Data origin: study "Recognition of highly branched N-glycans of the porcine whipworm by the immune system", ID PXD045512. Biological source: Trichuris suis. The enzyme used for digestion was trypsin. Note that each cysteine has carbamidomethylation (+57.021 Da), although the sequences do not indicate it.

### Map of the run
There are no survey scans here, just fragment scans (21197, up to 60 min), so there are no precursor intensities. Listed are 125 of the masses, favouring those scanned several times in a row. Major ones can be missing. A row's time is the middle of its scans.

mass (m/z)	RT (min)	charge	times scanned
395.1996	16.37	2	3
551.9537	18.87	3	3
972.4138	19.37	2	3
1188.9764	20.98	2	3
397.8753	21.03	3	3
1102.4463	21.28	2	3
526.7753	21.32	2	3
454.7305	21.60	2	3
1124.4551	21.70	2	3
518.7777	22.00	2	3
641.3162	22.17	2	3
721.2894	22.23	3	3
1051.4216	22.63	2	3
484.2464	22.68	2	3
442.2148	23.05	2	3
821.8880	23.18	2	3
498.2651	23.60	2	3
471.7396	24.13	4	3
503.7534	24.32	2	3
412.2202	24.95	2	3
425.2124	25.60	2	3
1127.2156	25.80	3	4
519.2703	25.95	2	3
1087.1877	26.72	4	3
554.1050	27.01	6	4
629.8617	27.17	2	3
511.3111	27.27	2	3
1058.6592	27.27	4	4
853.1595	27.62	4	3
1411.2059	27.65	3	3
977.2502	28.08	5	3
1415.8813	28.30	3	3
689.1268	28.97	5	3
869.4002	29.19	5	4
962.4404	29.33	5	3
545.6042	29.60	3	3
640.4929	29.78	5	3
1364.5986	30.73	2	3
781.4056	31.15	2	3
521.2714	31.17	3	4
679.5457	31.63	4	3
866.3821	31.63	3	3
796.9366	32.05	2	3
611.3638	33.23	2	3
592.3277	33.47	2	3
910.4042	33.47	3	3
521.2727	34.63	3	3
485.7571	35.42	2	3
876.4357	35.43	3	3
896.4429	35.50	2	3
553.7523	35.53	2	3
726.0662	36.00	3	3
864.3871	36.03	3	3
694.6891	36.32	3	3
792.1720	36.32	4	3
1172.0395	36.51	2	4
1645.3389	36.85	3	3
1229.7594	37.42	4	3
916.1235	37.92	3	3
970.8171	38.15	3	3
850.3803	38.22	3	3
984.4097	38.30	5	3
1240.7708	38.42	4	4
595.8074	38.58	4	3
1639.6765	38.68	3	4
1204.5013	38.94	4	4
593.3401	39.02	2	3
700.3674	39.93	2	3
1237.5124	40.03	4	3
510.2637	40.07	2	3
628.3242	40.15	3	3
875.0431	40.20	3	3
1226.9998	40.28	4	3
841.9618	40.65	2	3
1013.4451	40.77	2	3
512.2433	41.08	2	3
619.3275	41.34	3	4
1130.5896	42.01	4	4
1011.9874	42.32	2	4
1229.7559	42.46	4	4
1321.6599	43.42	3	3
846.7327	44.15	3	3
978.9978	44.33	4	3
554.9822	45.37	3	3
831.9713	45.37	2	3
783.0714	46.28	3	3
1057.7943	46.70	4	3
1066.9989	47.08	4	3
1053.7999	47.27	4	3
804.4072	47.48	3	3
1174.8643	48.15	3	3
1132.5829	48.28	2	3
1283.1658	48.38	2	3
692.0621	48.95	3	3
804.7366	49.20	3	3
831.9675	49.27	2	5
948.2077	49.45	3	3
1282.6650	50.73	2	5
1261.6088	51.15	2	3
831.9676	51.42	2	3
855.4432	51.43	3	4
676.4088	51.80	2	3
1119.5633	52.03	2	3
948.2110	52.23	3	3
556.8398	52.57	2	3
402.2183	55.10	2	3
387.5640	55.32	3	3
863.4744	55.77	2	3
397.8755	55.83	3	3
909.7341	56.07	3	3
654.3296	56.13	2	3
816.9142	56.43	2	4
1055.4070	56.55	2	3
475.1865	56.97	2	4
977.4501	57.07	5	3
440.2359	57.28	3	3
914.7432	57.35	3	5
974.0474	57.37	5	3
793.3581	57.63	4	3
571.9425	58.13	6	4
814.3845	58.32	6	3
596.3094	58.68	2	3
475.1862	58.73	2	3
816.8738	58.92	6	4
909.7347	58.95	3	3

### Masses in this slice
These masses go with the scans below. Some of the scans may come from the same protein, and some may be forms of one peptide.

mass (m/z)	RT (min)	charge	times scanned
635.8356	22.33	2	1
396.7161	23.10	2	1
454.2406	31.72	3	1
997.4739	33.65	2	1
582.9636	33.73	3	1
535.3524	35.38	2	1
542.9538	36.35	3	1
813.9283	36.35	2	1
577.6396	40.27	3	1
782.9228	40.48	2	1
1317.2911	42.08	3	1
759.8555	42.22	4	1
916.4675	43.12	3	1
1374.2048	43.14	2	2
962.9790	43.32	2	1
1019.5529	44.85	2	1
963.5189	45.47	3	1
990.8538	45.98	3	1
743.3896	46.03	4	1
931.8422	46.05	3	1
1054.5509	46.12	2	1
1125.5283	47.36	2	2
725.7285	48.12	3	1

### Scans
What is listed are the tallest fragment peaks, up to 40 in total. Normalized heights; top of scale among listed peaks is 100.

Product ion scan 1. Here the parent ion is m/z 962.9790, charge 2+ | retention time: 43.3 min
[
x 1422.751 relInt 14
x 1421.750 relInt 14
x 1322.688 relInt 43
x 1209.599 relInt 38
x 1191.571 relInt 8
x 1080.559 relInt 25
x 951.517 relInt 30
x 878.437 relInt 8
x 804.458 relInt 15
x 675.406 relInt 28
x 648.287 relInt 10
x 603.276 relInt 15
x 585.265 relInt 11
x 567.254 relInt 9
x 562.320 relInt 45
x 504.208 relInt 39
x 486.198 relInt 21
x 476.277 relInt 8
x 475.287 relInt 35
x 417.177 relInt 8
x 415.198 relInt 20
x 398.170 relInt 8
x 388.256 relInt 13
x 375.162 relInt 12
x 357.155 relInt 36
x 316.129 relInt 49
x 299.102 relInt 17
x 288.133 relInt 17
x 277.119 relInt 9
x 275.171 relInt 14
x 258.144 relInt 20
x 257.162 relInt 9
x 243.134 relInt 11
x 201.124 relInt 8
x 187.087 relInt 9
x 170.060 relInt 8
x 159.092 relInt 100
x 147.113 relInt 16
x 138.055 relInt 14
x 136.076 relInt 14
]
Call: STWEVLEEFELSSLQK - 0.99
Peak assignments:
- y_1, 147.113
- immonium W, 159.092
- internal LS, 201.124
- internal LE, 243.134
- y_2-H2O, 257.162
- y_2-NH3, 258.144
- y_2, 275.171
- internal EF, 277.119
- internal TW, 288.133
- internal WE, 316.129
- b_3-H2O, 357.155
- b_3, 375.162
- y_3, 388.256
- internal WEV, 415.198
- internal TWE, 417.177
- y_4, 475.287
- b_4-H2O, 486.198
- b_4, 504.208
- y_5, 562.320
- b_5-H2O, 585.265
- b_5, 603.276
- y_6, 675.406
- y_7, 804.458
- y_8, 951.517
- y_9, 1080.559
- y_10, 1209.599
- y_11, 1322.688
- y_12, 1421.750
- y_12 iso1, 1422.751

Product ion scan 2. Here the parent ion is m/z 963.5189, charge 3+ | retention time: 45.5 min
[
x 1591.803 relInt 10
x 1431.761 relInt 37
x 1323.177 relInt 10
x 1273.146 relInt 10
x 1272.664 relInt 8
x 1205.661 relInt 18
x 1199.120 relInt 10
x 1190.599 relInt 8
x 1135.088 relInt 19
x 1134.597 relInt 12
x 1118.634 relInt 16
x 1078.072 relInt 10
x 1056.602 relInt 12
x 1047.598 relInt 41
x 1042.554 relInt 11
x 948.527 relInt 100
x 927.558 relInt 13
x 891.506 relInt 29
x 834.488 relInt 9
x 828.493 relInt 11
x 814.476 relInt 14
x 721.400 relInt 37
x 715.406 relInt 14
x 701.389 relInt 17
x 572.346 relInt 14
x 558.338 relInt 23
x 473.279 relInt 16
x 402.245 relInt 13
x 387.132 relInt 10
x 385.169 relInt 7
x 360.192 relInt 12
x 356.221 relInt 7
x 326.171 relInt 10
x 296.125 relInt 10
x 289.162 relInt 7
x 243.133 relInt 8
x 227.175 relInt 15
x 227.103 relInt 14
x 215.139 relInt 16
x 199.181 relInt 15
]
Call: LLEPVYLVEIQCPESAVGGIYGVLNR - 0.90
Peak assignments:
- a_2, 199.181
- internal LE-CO, 215.139
- internal EP, 227.103
- b_2, 227.175
- internal LE, 243.133
- y_2, 289.162
- internal EPV, 326.171
- b_3, 356.221
- internal PVY, 360.192
- internal CPE, 387.132
- y_3, 402.245
- internal PVYL, 473.279
- y_5, 558.338
- internal PVYLV, 572.346
- internal PVYLVE, 701.389
- b_6, 715.406
- y_6, 721.400
- b_7, 828.493
- y_7, 834.488
- y_8, 891.506
- b_8, 927.558
- y_9, 948.527
- y_10, 1047.598
- b_9, 1056.602
- y_11, 1118.634
- y_12, 1205.661
- y_24-NH3 2+, 1323.177
- y_14, 1431.761
- y_15, 1591.803

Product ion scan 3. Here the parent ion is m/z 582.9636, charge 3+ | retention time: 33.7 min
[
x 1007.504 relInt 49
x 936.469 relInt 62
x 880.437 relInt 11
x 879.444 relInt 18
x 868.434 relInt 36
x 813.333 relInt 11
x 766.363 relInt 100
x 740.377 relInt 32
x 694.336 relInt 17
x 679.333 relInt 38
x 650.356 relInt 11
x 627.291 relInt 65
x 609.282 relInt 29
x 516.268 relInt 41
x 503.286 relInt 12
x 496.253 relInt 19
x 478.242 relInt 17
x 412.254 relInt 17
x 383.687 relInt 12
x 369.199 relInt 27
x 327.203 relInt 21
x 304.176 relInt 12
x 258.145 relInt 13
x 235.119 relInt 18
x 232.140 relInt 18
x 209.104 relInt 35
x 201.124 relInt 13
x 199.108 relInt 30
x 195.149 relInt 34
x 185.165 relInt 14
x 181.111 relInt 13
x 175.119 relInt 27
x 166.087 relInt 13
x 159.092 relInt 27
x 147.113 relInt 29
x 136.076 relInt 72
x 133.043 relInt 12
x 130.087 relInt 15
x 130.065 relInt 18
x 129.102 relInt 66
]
Call: HALSSMLAGLSYFHGR - 0.99
Peak assignments:
- immonium Y, 136.076
- y_1, 175.119
- internal LS, 201.124
- b_2, 209.104
- y_2, 232.140
- internal GLS, 258.145
- b_3-H2O, 304.176
- y_3, 369.199
- y_6 2+, 383.687
- b_5-H2O, 478.242
- b_5, 496.253
- y_4, 516.268
- b_6-H2O, 609.282
- b_6, 627.291
- y_5, 679.333
- b_7, 740.377
- y_6, 766.363
- b_9, 868.434
- y_7, 879.444
- y_8, 936.469
- y_9, 1007.504

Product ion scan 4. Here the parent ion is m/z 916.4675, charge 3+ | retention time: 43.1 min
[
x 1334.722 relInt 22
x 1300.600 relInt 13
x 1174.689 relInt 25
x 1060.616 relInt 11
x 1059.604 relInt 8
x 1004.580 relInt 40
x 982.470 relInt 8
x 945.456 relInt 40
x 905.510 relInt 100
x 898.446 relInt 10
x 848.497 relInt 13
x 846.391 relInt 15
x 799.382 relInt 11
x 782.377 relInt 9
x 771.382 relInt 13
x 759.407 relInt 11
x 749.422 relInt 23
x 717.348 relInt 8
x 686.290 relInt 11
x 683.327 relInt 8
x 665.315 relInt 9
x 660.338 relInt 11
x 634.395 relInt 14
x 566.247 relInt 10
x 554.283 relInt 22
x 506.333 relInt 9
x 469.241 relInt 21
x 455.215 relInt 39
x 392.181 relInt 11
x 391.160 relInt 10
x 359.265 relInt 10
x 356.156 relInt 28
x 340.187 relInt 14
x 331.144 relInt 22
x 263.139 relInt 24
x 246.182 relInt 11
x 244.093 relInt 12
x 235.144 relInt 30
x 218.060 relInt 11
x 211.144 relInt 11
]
Call: YVEPIEDVPSGNICGLVGVDQFLVK - 0.99
Peak assignments:
- internal PI, 211.144
- internal CG, 218.060
- a_2, 235.144
- internal DQ, 244.093
- y_2, 246.182
- b_2, 263.139
- internal ICG, 331.144
- internal EPI, 340.187
- internal PSGN, 356.156
- y_3, 359.265
- internal DQF, 391.160
- b_3, 392.181
- internal PIED, 455.215
- internal PSGNI, 469.241
- y_4, 506.333
- internal PIEDV, 554.283
- y_5, 634.395
- y_6, 749.422
- b_7, 846.391
- y_7, 848.497
- y_8, 905.510
- b_8, 945.456
- y_9, 1004.580
- y_11, 1174.689
- b_12, 1300.600
- y_12, 1334.722

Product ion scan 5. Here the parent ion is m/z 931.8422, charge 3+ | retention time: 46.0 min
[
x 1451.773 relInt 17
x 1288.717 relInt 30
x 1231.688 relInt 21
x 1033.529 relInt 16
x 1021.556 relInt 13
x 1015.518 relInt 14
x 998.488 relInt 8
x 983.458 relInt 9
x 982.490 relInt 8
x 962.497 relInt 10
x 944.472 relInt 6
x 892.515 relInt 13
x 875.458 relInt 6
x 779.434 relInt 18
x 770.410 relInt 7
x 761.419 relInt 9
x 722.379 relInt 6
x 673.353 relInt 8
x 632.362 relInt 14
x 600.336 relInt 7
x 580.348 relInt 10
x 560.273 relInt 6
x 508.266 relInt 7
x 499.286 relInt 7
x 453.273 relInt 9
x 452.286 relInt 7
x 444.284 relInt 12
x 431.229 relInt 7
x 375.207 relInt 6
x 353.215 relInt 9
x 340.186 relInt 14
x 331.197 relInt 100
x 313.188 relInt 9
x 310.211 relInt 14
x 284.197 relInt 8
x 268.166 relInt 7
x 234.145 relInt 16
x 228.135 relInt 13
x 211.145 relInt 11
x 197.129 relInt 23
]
Call: AIVQSVYNSAPVLYGPLELFSTIPSK - 0.99
Peak assignments:
- internal PV, 197.129
- internal PL, 211.145
- internal VQ, 228.135
- y_2, 234.145
- internal APV, 268.166
- b_3, 284.197
- internal PVL, 310.211
- y_3-H2O, 313.188
- y_3, 331.197
- internal PLE, 340.186
- internal LYGP, 431.229
- y_4, 444.284
- internal PLEL, 453.273
- b_5, 499.286
- b_6-H2O, 580.348
- internal PLELF, 600.336
- y_6, 632.362
- b_7, 761.419
- y_7, 779.434
- b_8, 875.458
- y_8, 892.515
- b_9-H2O, 944.472
- b_9, 962.497
- b_10-H2O, 1015.518
- y_9, 1021.556
- b_10, 1033.529
- y_11, 1231.688
- y_12, 1288.717
- y_13, 1451.773

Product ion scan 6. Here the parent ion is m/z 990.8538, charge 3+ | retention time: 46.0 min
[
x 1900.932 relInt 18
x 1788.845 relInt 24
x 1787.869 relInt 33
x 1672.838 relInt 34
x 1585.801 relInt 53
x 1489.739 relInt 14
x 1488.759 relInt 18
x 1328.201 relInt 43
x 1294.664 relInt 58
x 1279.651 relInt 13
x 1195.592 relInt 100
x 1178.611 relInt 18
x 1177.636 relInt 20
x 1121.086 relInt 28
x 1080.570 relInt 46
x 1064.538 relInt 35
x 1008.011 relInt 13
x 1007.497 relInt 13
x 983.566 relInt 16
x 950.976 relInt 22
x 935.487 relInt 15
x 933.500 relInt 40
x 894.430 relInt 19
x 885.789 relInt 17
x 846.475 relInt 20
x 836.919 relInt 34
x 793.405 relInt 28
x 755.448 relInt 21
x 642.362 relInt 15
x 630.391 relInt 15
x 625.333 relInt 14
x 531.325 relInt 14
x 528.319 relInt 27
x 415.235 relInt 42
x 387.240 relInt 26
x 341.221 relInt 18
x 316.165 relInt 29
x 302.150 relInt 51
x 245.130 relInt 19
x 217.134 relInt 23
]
Call: APFPGFLINLIDSPGHVDFSSEVTAALR - 0.99
Peak assignments:
- internal PF-CO, 217.134
- internal PF, 245.130
- internal FPG, 302.150
- b_3, 316.165
- internal LIN, 341.221
- internal PGFL, 415.235
- internal PGFLI, 528.319
- y_5, 531.325
- y_6, 630.391
- internal PGFLIN, 642.362
- y_15 2+, 793.405
- y_16 2+, 836.919
- y_8, 846.475
- y_17 2+, 894.430
- y_9, 933.500
- y_18 2+, 950.976
- y_19 2+, 1007.497
- y_20 2+, 1064.538
- y_10, 1080.570
- y_21 2+, 1121.086
- y_22 2+, 1177.636
- y_11, 1195.592
- y_24 2+, 1279.651
- y_12, 1294.664
- y_25 2+, 1328.201
- y_14, 1488.759
- y_15, 1585.801
- y_16, 1672.838
- y_17, 1787.869
- y_18, 1900.932

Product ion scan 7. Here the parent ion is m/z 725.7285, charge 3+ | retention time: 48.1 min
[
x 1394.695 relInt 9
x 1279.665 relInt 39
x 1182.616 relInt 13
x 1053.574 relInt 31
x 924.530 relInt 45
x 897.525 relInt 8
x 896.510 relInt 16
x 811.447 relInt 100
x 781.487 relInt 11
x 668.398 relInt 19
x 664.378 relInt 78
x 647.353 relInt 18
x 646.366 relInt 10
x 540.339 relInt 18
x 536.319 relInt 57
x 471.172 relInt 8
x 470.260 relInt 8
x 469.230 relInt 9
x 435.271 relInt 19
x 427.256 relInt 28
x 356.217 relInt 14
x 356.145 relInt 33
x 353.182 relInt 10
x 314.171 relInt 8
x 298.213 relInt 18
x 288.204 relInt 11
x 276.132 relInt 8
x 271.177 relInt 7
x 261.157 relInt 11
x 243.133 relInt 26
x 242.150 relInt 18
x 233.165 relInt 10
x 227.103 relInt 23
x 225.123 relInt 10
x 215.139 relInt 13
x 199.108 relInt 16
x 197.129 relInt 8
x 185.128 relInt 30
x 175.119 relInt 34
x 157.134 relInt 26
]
Call: ALLELQLDPEELFQTFLR - 0.99
Peak assignments:
- a_2, 157.134
- y_1, 175.119
- b_2, 185.128
- internal PE-CO, 199.108
- internal LE-CO, 215.139
- internal LE-H2O, 225.123
- internal PE, 227.103
- internal LQ, 242.150
- internal LE, 243.133
- y_2-NH3, 271.177
- internal FQ, 276.132
- y_2, 288.204
- b_3, 298.213
- internal PEE, 356.145
- internal LLE, 356.217
- b_4, 427.256
- y_3, 435.271
- internal PEEL, 469.230
- internal LQLD, 470.260
- internal DPEE, 471.172
- y_4, 536.319
- b_5, 540.339
- y_5-H2O, 646.366
- y_5-NH3, 647.353
- y_5, 664.378
- b_6, 668.398
- b_7, 781.487
- y_6, 811.447
- b_8, 896.510
- y_7, 924.530
- y_8, 1053.574
- y_9, 1182.616
- y_10, 1279.665
- y_11, 1394.695

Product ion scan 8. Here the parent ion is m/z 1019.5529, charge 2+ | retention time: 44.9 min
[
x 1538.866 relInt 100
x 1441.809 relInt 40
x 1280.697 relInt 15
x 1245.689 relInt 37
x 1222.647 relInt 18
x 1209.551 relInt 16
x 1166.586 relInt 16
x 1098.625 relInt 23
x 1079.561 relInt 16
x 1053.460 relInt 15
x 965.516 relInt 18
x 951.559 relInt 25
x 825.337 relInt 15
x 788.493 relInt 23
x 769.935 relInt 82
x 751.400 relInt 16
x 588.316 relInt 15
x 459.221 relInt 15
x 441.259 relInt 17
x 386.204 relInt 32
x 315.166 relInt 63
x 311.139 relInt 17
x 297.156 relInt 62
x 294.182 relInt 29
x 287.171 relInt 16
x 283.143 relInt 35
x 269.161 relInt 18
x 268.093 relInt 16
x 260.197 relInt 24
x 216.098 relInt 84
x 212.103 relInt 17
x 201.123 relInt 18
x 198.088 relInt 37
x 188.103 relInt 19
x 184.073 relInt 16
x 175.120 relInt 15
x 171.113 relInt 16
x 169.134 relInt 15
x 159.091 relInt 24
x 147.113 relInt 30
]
Call: NTVANPPVFFYTLNSILK - 0.99
Peak assignments:
- y_1, 147.113
- internal VA, 171.113
- a_2, 188.103
- b_2-H2O, 198.088
- internal TV, 201.123
- internal NP, 212.103
- b_2, 216.098
- y_2, 260.197
- internal FY-CO, 283.143
- a_3, 287.171
- internal PPV, 294.182
- b_3-H2O, 297.156
- internal FY, 311.139
- b_3, 315.166
- b_4, 386.204
- internal PPVFF, 588.316
- y_13 2+, 769.935
- y_7, 788.493
- y_8, 951.559
- y_9, 1098.625
- y_10, 1245.689
- y_12, 1441.809
- y_13, 1538.866

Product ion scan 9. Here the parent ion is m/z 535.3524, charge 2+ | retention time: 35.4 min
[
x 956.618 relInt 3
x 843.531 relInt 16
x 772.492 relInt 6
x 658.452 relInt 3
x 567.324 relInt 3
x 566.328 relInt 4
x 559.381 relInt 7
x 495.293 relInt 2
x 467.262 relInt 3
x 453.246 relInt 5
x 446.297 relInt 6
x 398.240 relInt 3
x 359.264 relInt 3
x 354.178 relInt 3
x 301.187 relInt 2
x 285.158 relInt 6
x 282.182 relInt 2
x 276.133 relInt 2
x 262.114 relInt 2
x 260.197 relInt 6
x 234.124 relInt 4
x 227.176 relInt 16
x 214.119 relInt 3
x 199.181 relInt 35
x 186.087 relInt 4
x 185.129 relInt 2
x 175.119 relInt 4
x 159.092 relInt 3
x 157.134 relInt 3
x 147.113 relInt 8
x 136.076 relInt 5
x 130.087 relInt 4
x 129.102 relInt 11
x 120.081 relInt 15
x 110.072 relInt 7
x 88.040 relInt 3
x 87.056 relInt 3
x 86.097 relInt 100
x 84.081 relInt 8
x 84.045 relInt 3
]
Call: ILANVLSVIK - 0.99
Peak assignments:
- immonium K-NH3, 84.081
- immonium L/I, 86.097
- immonium N, 87.056
- y_1-H2O, 129.102
- y_1-NH3, 130.087
- y_1, 147.113
- internal LA-CO, 157.134
- internal LA, 185.129
- internal AN, 186.087
- a_2, 199.181
- internal NV, 214.119
- b_2, 227.176
- y_2, 260.197
- internal ANV, 285.158
- y_3, 359.264
- internal LANV, 398.240
- y_4, 446.297
- y_5, 559.381
- y_6, 658.452
- y_7, 772.492
- y_8, 843.531
- y_9, 956.618

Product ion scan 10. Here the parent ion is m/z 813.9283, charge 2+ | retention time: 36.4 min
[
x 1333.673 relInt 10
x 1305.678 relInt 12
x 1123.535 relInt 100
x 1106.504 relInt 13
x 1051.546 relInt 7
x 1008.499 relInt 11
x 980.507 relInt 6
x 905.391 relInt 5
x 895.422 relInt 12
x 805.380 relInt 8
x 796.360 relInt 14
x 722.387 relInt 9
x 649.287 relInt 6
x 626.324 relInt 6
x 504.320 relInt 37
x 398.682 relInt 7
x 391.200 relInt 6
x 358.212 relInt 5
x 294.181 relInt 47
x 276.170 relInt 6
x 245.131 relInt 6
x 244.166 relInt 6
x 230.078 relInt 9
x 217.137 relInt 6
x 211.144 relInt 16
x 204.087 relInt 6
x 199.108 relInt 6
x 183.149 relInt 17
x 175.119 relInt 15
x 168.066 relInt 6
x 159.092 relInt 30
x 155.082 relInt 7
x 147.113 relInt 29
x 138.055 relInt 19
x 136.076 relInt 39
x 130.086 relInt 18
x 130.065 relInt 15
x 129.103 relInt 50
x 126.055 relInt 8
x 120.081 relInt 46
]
Call: RGFCQFVLDPIFK - 0.99
Peak assignments:
- immonium F, 120.081
- y_1-H2O, 129.103
- y_1-NH3, 130.086
- y_1, 147.113
- internal PI-CO, 183.149
- internal PI, 211.144
- y_2-H2O, 276.170
- y_2, 294.181
- internal PIF, 358.212
- b_6 2+, 398.682
- y_4, 504.320
- b_5, 649.287
- b_6, 796.360
- b_7, 895.422
- b_8, 1008.499
- b_9-NH3, 1106.504
- b_9, 1123.535
- a_11, 1305.678
- b_11, 1333.673

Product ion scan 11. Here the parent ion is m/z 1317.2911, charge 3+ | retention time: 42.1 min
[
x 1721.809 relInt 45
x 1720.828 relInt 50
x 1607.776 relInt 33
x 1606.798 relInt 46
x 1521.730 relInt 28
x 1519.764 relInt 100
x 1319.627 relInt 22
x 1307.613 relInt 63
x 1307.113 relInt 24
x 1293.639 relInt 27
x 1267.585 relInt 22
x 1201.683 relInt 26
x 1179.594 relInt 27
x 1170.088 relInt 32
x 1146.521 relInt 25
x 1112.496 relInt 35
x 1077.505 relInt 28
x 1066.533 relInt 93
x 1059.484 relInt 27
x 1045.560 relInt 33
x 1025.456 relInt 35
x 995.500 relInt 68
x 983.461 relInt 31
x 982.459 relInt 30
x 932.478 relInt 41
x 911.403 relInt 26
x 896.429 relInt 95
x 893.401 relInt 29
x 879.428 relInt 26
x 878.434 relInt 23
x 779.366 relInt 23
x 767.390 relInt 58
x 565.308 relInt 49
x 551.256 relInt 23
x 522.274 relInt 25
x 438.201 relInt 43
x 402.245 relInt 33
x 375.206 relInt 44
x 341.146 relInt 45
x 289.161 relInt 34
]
Call: IDYPTVSETAIEPPQDEGSSINSPENLAVEAMYINR - 0.90
Peak assignments:
- y_2, 289.161
- internal PQD, 341.146
- y_3, 402.245
- internal PPQD, 438.201
- y_4, 565.308
- y_6, 767.390
- y_7-H2O, 878.434
- y_7, 896.429
- y_8, 995.500
- b_10-H2O, 1059.484
- y_9, 1066.533
- b_10, 1077.505
- y_21-NH3 2+, 1146.521
- y_23 2+, 1267.585
- y_11, 1293.639
- y_24-H2O 2+, 1307.113
- y_24-NH3 2+, 1307.613
- b_12, 1319.627
- y_13, 1519.764
- y_14, 1606.798
- y_15, 1720.828

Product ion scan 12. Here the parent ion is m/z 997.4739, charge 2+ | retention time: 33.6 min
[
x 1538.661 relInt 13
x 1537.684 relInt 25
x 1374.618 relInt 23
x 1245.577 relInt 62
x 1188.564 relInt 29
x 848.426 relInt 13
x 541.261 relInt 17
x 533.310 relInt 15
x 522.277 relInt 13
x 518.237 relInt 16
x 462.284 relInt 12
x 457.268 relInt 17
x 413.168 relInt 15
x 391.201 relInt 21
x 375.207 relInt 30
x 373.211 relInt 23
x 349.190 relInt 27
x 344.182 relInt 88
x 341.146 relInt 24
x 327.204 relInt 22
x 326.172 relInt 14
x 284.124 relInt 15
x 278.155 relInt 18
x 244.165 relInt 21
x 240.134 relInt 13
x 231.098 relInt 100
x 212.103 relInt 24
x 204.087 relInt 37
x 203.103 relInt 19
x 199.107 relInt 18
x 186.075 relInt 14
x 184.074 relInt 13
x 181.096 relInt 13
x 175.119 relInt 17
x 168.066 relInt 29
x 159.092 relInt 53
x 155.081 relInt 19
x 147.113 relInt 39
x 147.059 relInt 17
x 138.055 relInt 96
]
Call: TELLYEGPQDDEAAIAMK - 0.99
Peak assignments:
- y_1, 147.113
- internal GP, 155.081
- a_2, 203.103
- b_2, 231.098
- y_2, 278.155
- internal EGP, 284.124
- b_3-H2O, 326.172
- internal AAIA, 327.204
- internal PQD, 341.146
- b_3, 344.182
- y_3, 349.190
- b_4, 457.268
- y_5, 533.310
- y_8, 848.426
- y_11, 1188.564
- y_12, 1245.577
- y_13, 1374.618
- y_14, 1537.684

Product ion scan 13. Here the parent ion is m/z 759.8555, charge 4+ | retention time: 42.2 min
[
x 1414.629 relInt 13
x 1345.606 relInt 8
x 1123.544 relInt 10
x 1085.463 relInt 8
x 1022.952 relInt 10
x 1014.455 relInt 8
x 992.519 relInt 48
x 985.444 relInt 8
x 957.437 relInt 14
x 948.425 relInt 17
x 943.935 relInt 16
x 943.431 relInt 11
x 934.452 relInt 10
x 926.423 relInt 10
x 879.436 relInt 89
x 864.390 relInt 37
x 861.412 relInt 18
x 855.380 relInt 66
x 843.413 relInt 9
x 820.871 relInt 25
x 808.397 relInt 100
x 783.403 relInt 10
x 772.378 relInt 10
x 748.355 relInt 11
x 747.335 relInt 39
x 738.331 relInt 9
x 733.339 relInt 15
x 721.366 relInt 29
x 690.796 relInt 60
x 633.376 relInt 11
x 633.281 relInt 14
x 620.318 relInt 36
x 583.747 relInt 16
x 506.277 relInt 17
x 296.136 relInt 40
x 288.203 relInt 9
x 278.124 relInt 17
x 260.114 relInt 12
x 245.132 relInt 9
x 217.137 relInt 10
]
Call: ASHPTQDEYHVDLFSWMLASTNSMIR - 0.99
Peak assignments:
- y_4-NH3 2+, 245.132
- b_3-H2O, 278.124
- y_2, 288.203
- b_3, 296.136
- y_4, 506.277
- b_10 2+, 583.747
- y_5, 620.318
- b_11 2+, 633.281
- b_12 2+, 690.796
- y_6, 721.366
- b_13-H2O 2+, 738.331
- b_13 2+, 747.335
- y_13 2+, 772.378
- y_7, 808.397
- b_14 2+, 820.871
- b_15-H2O 2+, 855.380
- b_15 2+, 864.390
- y_8, 879.436
- b_16-H2O 2+, 948.425
- b_16 2+, 957.437
- y_9, 992.519
- b_17 2+, 1022.952

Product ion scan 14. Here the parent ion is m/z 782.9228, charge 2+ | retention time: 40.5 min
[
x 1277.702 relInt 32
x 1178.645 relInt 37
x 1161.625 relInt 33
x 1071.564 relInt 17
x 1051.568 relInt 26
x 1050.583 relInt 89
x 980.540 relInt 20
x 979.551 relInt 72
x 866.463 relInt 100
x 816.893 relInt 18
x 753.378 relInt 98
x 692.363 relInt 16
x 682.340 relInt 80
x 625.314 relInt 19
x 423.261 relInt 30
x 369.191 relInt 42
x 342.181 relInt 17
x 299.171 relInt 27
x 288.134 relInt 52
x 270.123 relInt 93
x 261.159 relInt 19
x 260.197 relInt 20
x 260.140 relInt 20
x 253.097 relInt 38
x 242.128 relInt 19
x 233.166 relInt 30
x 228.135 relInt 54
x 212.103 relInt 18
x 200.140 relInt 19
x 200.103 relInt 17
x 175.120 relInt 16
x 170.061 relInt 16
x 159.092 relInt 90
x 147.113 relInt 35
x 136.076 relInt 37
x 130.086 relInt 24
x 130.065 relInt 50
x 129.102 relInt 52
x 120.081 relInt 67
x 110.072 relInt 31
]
Call: WTVQALLAGSDYLK - 0.99
Peak assignments:
- y_1-H2O, 129.102
- y_1-NH3, 130.086
- immonium Y, 136.076
- y_1, 147.113
- immonium W, 159.092
- internal QA, 200.103
- internal VQ-CO, 200.140
- internal VQ, 228.135
- a_2, 260.140
- y_2, 260.197
- b_2-H2O, 270.123
- b_2, 288.134
- internal VQA, 299.171
- b_3-H2O, 369.191
- y_3, 423.261
- y_5, 625.314
- y_6, 682.340
- y_7, 753.378
- y_8, 866.463
- y_9, 979.551
- y_10, 1050.583
- y_11-NH3, 1161.625
- y_11, 1178.645
- y_12, 1277.702

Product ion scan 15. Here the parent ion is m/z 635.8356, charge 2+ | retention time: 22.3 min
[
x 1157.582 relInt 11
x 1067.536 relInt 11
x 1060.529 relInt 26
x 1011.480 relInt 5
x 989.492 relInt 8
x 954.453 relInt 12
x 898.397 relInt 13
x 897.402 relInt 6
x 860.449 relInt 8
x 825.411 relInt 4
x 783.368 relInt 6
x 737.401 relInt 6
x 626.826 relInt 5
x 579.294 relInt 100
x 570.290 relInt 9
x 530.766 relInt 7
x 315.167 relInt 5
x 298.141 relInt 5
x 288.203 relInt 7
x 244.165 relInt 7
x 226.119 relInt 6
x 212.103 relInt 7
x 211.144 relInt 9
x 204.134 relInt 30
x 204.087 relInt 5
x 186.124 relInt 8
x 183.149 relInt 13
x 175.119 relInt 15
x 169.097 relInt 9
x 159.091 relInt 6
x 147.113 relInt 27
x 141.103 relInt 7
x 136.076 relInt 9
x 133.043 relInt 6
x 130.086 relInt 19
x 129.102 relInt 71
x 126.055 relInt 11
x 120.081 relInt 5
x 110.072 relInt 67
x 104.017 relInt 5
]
Call: LPAEERELEGK - 0.99
Peak assignments:
- y_1-H2O, 129.102
- y_1-NH3, 130.086
- internal PA-CO, 141.103
- y_1, 147.113
- internal PA, 169.097
- a_2, 183.149
- y_2-H2O, 186.124
- y_2, 204.134
- b_2, 211.144
- internal PAE, 298.141
- y_3-H2O, 315.167
- y_9 2+, 530.766
- y_10-H2O 2+, 570.290
- y_10 2+, 579.294
- parent-H2O 2+, 626.826
- b_7, 825.411
- y_7, 860.449
- y_8, 989.492
- y_9, 1060.529
- b_9, 1067.536
- y_10, 1157.582

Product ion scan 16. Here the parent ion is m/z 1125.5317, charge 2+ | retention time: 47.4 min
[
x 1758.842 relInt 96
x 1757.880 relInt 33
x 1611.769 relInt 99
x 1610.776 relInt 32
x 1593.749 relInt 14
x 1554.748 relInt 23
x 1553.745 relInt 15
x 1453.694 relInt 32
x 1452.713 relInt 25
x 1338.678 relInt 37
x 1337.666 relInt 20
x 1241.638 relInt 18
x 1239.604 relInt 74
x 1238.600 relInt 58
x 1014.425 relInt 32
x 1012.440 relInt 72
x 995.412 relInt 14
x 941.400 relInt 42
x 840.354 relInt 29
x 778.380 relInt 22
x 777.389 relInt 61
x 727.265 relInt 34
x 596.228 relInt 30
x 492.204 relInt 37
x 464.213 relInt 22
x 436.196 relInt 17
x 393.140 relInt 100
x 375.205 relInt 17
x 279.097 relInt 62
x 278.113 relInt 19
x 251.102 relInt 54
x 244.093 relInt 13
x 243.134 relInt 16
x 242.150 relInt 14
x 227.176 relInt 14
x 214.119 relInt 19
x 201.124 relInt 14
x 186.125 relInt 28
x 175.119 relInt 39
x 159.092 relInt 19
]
Call: DYNVFGTDVIIATLMCCTR isolated at M+1 - 0.99
Peak assignments:
- y_1, 175.119
- internal NV-CO, 186.125
- internal NV, 214.119
- internal II, 227.176
- a_2, 251.102
- internal YN, 278.113
- b_2, 279.097
- b_3, 393.140
- y_3, 436.196
- a_4, 464.213
- b_4, 492.204
- y_4, 596.228
- y_5, 727.265
- y_13 2+, 777.389
- y_6, 840.354
- y_7, 941.400
- y_8-NH3, 995.412
- y_8, 1012.440
- y_10, 1238.600
- y_10 iso1, 1239.604
- y_11, 1337.666
- y_11 iso1, 1338.678
- y_12, 1452.713
- y_13, 1553.745
- y_13 iso1, 1554.748
- y_14-NH3, 1593.749
- y_14, 1610.776
- y_14 iso1, 1611.769

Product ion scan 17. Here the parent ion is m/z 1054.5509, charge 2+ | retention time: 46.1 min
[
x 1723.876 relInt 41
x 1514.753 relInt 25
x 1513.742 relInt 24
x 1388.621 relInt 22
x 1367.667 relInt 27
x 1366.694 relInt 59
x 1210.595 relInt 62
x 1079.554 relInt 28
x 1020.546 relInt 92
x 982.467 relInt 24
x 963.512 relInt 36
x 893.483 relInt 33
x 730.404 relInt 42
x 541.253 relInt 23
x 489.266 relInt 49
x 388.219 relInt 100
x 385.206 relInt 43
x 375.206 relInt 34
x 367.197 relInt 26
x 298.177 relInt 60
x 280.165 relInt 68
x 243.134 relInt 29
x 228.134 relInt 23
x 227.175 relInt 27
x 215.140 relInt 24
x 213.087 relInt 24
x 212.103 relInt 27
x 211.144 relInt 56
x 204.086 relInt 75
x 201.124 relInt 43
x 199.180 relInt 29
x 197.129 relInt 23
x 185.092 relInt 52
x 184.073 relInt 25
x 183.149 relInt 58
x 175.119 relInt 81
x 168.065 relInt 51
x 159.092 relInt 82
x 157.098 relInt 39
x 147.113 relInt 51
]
Call: SPLSPLFGVMWYLQTPSGK - 0.99
Peak assignments:
- y_1, 147.113
- a_2, 157.098
- immonium W, 159.092
- internal PL-CO, 183.149
- b_2, 185.092
- internal LS, 201.124
- internal PL, 211.144
- b_3-H2O, 280.165
- b_3, 298.177
- b_4-H2O, 367.197
- b_4, 385.206
- y_4, 388.219
- y_5, 489.266
- y_7, 730.404
- y_8, 893.483
- y_9, 1079.554
- y_10, 1210.595
- y_12, 1366.694
- y_13, 1513.742
- y_13 iso1, 1514.753
- y_15, 1723.876

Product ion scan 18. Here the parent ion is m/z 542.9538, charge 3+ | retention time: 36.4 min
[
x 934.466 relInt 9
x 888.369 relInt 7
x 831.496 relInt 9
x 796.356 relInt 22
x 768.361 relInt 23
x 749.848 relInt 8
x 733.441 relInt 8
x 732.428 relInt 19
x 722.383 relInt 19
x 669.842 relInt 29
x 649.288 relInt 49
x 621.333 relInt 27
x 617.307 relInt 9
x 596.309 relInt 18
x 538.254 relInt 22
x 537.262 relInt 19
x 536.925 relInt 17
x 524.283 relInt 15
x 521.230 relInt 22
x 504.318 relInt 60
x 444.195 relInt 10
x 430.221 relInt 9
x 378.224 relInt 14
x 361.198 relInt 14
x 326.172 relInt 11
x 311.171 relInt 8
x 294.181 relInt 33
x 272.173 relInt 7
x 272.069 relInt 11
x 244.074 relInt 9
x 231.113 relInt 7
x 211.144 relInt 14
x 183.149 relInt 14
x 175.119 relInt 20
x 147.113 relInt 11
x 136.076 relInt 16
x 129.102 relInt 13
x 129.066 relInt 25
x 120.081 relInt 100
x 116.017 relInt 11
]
The same neutral mass as scan 10, at another charge and at about the same time. Shared peaks include scan 10's b_5, b_6, y_1, y_2 and y_4.
Call: RGFCQFVLDPIFK - 0.99
Peak assignments:
- immonium F, 120.081
- y_1-H2O, 129.102
- y_1, 147.113
- internal PI-CO, 183.149
- internal PI, 211.144
- y_2, 294.181
- internal LDP, 326.172
- b_3, 361.198
- y_4, 504.318
- b_4, 521.230
- b_5, 649.288
- y_6, 732.428
- a_6, 768.361
- b_6, 796.356
- y_7, 831.496
Another precursor seems to contribute: QCFTRPDTPSYVR, 3+, precursor 542.93. Ions: y_1 175.119, y_4 524.283, y_5 621.333, y_6 722.383, y_8 934.466

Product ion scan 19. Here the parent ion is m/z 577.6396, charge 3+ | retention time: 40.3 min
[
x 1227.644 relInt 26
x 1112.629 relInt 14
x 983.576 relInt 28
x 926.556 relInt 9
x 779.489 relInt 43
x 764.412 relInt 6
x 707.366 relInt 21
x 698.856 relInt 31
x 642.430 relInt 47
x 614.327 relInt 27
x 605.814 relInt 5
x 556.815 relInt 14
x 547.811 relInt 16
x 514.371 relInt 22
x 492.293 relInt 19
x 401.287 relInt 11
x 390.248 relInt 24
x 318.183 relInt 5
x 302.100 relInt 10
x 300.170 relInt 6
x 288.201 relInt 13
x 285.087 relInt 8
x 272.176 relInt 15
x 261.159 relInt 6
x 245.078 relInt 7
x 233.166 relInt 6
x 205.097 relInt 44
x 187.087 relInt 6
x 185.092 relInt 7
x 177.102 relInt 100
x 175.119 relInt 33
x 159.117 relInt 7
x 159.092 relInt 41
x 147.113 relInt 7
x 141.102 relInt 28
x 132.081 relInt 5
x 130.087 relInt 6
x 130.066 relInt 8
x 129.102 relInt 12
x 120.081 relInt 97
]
Call: GFLWDEGFHQLLLR - 0.99
Peak assignments:
- immonium F, 120.081
- immonium W, 159.092
- y_1, 175.119
- a_2, 177.102
- b_2-H2O, 187.087
- b_2, 205.097
- internal FL-CO, 233.166
- internal DE, 245.078
- internal FL, 261.159
- y_2, 288.201
- b_3-H2O, 300.170
- internal DEG, 302.100
- b_3, 318.183
- y_6 2+, 390.248
- y_3, 401.287
- y_8 2+, 492.293
- y_4, 514.371
- y_9-H2O 2+, 547.811
- y_9 2+, 556.815
- y_10-NH3 2+, 605.814
- y_10 2+, 614.327
- y_5, 642.430
- y_11-NH3 2+, 698.856
- y_11 2+, 707.366
- y_6, 779.489
- y_7, 926.556
- y_8, 983.576
- y_9, 1112.629
- y_10, 1227.644

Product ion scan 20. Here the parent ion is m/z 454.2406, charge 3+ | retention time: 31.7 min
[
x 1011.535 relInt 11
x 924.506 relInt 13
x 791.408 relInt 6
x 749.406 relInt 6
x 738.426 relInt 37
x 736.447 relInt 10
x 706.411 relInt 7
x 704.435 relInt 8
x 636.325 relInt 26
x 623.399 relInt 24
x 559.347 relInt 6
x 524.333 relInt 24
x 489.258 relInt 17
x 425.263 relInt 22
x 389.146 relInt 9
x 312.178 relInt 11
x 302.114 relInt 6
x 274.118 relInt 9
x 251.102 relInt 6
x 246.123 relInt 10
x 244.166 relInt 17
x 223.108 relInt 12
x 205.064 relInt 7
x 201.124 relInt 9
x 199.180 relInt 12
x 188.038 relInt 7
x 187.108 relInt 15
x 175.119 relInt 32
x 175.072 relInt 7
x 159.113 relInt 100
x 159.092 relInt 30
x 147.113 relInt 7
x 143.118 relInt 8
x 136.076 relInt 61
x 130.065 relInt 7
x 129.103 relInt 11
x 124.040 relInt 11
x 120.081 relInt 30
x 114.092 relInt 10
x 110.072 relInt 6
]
Call: SVYSWDVVIHR - 0.99
Peak assignments:
- immonium H, 110.072
- immonium Y, 136.076
- immonium W, 159.092
- a_2, 159.113
- y_1, 175.119
- b_2, 187.108
- internal YS-CO, 223.108
- internal SW-CO, 246.123
- internal YS, 251.102
- internal SW, 274.118
- internal WD, 302.114
- y_2, 312.178
- internal SWD, 389.146
- y_3, 425.263
- y_4, 524.333
- y_5, 623.399
- y_6, 738.426
- y_7, 924.506
- y_8, 1011.535

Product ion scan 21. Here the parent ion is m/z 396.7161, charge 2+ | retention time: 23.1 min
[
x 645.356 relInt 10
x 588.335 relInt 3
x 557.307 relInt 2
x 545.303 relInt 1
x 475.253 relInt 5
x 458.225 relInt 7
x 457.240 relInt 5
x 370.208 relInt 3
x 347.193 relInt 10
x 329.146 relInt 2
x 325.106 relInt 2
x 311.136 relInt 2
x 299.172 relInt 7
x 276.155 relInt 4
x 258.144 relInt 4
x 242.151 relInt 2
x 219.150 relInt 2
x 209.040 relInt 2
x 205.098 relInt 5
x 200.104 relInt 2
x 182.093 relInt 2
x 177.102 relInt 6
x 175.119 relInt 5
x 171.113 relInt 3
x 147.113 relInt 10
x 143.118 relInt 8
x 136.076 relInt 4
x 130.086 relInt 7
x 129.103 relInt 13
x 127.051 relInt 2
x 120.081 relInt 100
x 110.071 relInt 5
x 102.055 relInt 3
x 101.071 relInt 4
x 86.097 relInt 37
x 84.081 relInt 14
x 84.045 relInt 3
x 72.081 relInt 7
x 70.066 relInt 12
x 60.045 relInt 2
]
Call: FGIQAEK - 0.99
Peak assignments:
- immonium E-H2O, 84.045
- immonium K-NH3, 84.081
- immonium L/I, 86.097
- immonium Q, 101.071
- immonium E, 102.055
- immonium F, 120.081
- y_1-H2O, 129.103
- y_1-NH3, 130.086
- internal GI-CO, 143.118
- y_1, 147.113
- internal GI, 171.113
- a_2, 177.102
- internal QA, 200.104
- b_2, 205.098
- internal IQ, 242.151
- y_2-H2O, 258.144
- y_2, 276.155
- internal GIQ, 299.172
- internal QAE-H2O, 311.136
- internal QAE, 329.146
- y_3, 347.193
- internal GIQA, 370.208
- y_4-H2O, 457.240
- y_4-NH3, 458.225
- y_4, 475.253
- y_5, 588.335
- y_6, 645.356

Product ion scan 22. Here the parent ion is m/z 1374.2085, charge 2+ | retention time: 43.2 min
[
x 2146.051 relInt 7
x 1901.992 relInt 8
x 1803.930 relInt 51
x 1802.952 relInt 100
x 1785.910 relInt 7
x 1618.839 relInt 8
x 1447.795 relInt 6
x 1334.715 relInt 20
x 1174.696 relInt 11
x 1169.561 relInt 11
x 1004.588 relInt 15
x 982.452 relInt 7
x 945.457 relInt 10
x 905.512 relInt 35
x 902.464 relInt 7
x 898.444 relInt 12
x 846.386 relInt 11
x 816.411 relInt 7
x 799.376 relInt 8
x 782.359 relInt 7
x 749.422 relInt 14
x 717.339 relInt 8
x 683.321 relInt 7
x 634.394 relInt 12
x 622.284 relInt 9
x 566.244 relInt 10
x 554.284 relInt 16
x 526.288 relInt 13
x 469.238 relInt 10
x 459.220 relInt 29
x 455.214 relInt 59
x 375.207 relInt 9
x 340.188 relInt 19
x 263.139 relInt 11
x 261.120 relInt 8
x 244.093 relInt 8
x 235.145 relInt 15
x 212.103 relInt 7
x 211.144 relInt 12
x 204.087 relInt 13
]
The same neutral mass as scan 4, in a different charge state and at about the same time. Recurring here: scan 4's b_7, b_8, y_5, y_6, y_8, y_9, y_11 and y_12.
Call: YVEPIEDVPSGNICGLVGVDQFLVK - 0.99
Peak assignments:
- internal PI, 211.144
- a_2, 235.145
- internal DQ, 244.093
- b_2, 263.139
- internal EPI, 340.188
- internal PIED, 455.214
- internal PSGNI, 469.238
- internal PIEDV, 554.284
- y_5, 634.394
- y_6, 749.422
- b_7, 846.386
- y_8, 905.512
- b_8, 945.457
- y_9, 1004.588
- y_11, 1174.696
- y_12, 1334.715
- y_13, 1447.795
- y_15, 1618.839
- y_17-NH3, 1785.910
- y_17, 1802.952
- y_18, 1901.992
- y_20, 2146.051

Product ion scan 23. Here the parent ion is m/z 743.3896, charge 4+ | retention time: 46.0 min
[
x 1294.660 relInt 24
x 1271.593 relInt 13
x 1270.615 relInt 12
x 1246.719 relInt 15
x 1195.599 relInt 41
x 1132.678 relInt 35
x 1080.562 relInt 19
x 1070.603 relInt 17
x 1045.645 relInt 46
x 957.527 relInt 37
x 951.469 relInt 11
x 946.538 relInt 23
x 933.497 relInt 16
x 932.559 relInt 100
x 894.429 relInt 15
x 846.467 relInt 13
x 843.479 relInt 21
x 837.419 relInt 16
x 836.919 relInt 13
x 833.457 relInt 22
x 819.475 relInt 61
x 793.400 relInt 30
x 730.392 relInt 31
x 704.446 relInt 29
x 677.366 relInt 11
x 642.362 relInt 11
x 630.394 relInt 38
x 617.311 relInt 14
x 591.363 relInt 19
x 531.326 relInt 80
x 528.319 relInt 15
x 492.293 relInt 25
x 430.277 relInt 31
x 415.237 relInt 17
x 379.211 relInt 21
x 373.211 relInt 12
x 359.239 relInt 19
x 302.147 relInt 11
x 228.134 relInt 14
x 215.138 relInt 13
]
Same neutral mass as scan 6, at another charge and at about the same time. Recurring here: that scan's y_8, y_9, y_10, y_11, y_12, y_15 2+, y_16 2+ and y_17 2+.
Call: APFPGFLINLIDSPGHVDFSSEVTAALR - 0.99
Peak assignments:
- internal IN, 228.134
- internal FPG, 302.147
- y_3, 359.239
- internal PGFL, 415.237
- y_4, 430.277
- internal PGFLI, 528.319
- y_5, 531.326
- b_6, 617.311
- y_6, 630.394
- internal PGFLIN, 642.362
- b_7, 730.392
- y_15 2+, 793.400
- y_16 2+, 836.919
- y_16 2+ iso1, 837.419
- b_8, 843.479
- y_8, 846.467
- y_17 2+, 894.429
- y_9, 933.497
- b_9, 957.527
- b_10, 1070.603
- y_10, 1080.562
- y_11, 1195.599
- y_12, 1294.660

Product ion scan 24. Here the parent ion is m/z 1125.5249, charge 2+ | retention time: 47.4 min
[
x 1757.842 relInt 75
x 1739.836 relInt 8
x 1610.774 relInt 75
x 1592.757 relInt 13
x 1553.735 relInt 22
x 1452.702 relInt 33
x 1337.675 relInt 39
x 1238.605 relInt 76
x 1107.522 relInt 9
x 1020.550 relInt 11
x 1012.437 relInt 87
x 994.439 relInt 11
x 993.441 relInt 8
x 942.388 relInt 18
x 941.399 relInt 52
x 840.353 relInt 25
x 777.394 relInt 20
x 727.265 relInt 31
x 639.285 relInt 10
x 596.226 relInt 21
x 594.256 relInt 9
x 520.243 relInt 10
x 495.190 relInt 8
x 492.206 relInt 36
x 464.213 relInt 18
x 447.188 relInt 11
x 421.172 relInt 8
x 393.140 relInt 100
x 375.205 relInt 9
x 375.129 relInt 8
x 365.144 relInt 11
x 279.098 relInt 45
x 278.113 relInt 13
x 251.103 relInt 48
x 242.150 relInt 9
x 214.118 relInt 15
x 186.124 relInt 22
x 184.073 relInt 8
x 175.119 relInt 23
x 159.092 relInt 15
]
Call: DYNVFGTDVIIATLMCCTR isolated at M+1 - 0.99
Peak assignments:
- y_1, 175.119
- internal NV-CO, 186.124
- internal NV, 214.118
- a_2, 251.103
- internal YN, 278.113
- b_2, 279.098
- a_3, 365.144
- b_3-H2O, 375.129
- b_3, 393.140
- internal FGTD, 421.172
- a_4, 464.213
- b_4, 492.206
- y_4, 596.226
- b_5, 639.285
- y_5, 727.265
- y_6, 840.353
- y_7, 941.399
- b_9-H2O, 993.441
- y_8-H2O, 994.439
- y_8, 1012.437
- y_9-H2O, 1107.522
- y_10, 1238.605
- y_11, 1337.675
- y_12, 1452.702
- y_13, 1553.735
- y_14-H2O, 1592.757
- y_14, 1610.774
- y_15-H2O, 1739.836
- y_15, 1757.842

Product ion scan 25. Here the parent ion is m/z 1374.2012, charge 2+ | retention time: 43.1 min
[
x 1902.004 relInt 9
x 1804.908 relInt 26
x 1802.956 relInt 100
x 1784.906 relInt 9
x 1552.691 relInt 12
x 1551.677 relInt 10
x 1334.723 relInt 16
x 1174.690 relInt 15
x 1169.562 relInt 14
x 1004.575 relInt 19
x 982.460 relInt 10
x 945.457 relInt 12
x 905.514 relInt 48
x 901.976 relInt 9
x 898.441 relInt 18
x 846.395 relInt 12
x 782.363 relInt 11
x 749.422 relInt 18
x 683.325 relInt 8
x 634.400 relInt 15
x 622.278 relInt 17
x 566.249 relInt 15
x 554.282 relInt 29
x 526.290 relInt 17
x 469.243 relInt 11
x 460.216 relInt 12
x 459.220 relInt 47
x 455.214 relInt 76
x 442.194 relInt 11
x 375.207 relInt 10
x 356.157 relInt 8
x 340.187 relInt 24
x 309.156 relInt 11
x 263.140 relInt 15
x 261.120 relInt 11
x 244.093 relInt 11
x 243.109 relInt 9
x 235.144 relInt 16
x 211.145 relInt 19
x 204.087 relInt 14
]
The same neutral mass as scan 4, in a different charge state and at about the same time. Recurring here: that scan's b_7, b_8, y_5, y_6, y_8, y_9, y_11 and y_12.
Call: YVEPIEDVPSGNICGLVGVDQFLVK - 0.90
Peak assignments:
- internal PI, 211.145
- a_2, 235.144
- internal DQ, 244.093
- b_2, 263.140
- internal EPI, 340.187
- internal PSGN, 356.157
- internal PIED, 455.214
- internal PSGNI, 469.243
- internal PIEDV, 554.282
- y_5, 634.400
- y_6, 749.422
- b_7, 846.395
- y_17 2+, 901.976
- y_8, 905.514
- b_8, 945.457
- y_9, 1004.575
- y_11, 1174.690
- y_12, 1334.723
- y_17, 1802.956
- y_18, 1902.004

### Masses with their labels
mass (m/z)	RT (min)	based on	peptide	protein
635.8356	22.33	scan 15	LPAEERELEGK	Tr-type G domain-containing protein (A0A085NTN8)
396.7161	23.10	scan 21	FGIQAEK	Tr-type G domain-containing protein (A0A085NTN8)
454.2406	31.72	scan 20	SVYSWDVVIHR	Eukaryotic translation initiation factor 3 subunit D (A0A085M8P7)
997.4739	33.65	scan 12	TELLYEGPQDDEAAIAMK	Tr-type G domain-containing protein (A0A085NTN8)
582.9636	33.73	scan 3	HALSSMLAGLSYFHGR	Mannosyl-oligosaccharide glucosidase (A0A085LRC2)
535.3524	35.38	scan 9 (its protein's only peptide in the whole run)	ILANVLSVIK	MIF4G domain-containing protein (A0A085NMZ4) (rests on one peptide)
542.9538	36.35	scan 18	RGFCQFVLDPIFK	Tr-type G domain-containing protein (A0A085NTN8)
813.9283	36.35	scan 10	RGFCQFVLDPIFK	Tr-type G domain-containing protein (A0A085NTN8)
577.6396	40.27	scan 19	GFLWDEGFHQLLLR	Mannosyl-oligosaccharide glucosidase (A0A085LRC2)
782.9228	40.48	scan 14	WTVQALLAGSDYLK	Eukaryotic translation initiation factor 3 subunit D (A0A085M8P7)
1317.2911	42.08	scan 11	IDYPTVSETAIEPPQDEGSSINSPENLAVEAMYINR	Eukaryotic translation initiation factor 3 subunit D (A0A085M8P7)
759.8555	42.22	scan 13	ASHPTQDEYHVDLFSWMLASTNSMIR	Mannosyl-oligosaccharide glucosidase (A0A085LRC2)
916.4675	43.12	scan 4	YVEPIEDVPSGNICGLVGVDQFLVK	Tr-type G domain-containing protein (A0A085NTN8)
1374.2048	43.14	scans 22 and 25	YVEPIEDVPSGNICGLVGVDQFLVK	Tr-type G domain-containing protein (A0A085NTN8)
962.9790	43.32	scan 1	STWEVLEEFELSSLQK	Eukaryotic translation initiation factor 3 subunit D (A0A085M8P7)
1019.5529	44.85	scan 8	NTVANPPVFFYTLNSILK	Mannosyl-oligosaccharide glucosidase (A0A085LRC2)
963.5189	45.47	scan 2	LLEPVYLVEIQCPESAVGGIYGVLNR	Tr-type G domain-containing protein (A0A085NTN8)
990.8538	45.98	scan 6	APFPGFLINLIDSPGHVDFSSEVTAALR	Tr-type G domain-containing protein (A0A085NTN8)
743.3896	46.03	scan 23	APFPGFLINLIDSPGHVDFSSEVTAALR	Tr-type G domain-containing protein (A0A085NTN8)
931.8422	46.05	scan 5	AIVQSVYNSAPVLYGPLELFSTIPSK	Mannosyl-oligosaccharide glucosidase (A0A085LRC2)
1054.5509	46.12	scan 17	SPLSPLFGVMWYLQTPSGK	Mannosyl-oligosaccharide glucosidase (A0A085LRC2)
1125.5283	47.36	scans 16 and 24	DYNVFGTDVIIATLMCCTR isolated at M+1	Eukaryotic translation initiation factor 3 subunit D (A0A085M8P7)
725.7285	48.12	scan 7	ALLELQLDPEELFQTFLR	Tr-type G domain-containing protein (A0A085NTN8)

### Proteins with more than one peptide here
- Scans 1, 11, 14, 16, 20 and 24: 5 peptides of Eukaryotic translation initiation factor 3 subunit D (M513_05509, A0A085M8P7). These scans cover residues 196-211, 275-304, 319-354 and 470-483 of its 585 residues.
- Scans 2, 4, 6, 7, 10, 12, 15, 18, 21, 22, 23 and 25: 8 peptides of Tr-type G domain-containing protein (M513_12817, A0A085NTN8). These scans cover residues 105-132, 175-192, 247-253, 281-293, 317-327, 363-380, 451-475 and 734-759 of its 852 residues.
- Scans 3, 5, 8, 13, 17 and 19: 6 peptides of Mannosyl-oligosaccharide glucosidase (M513_11612, A0A085LRC2). These scans cover residues 140-158, 458-499, 505-518, 565-582 and 649-674 of its 911 residues.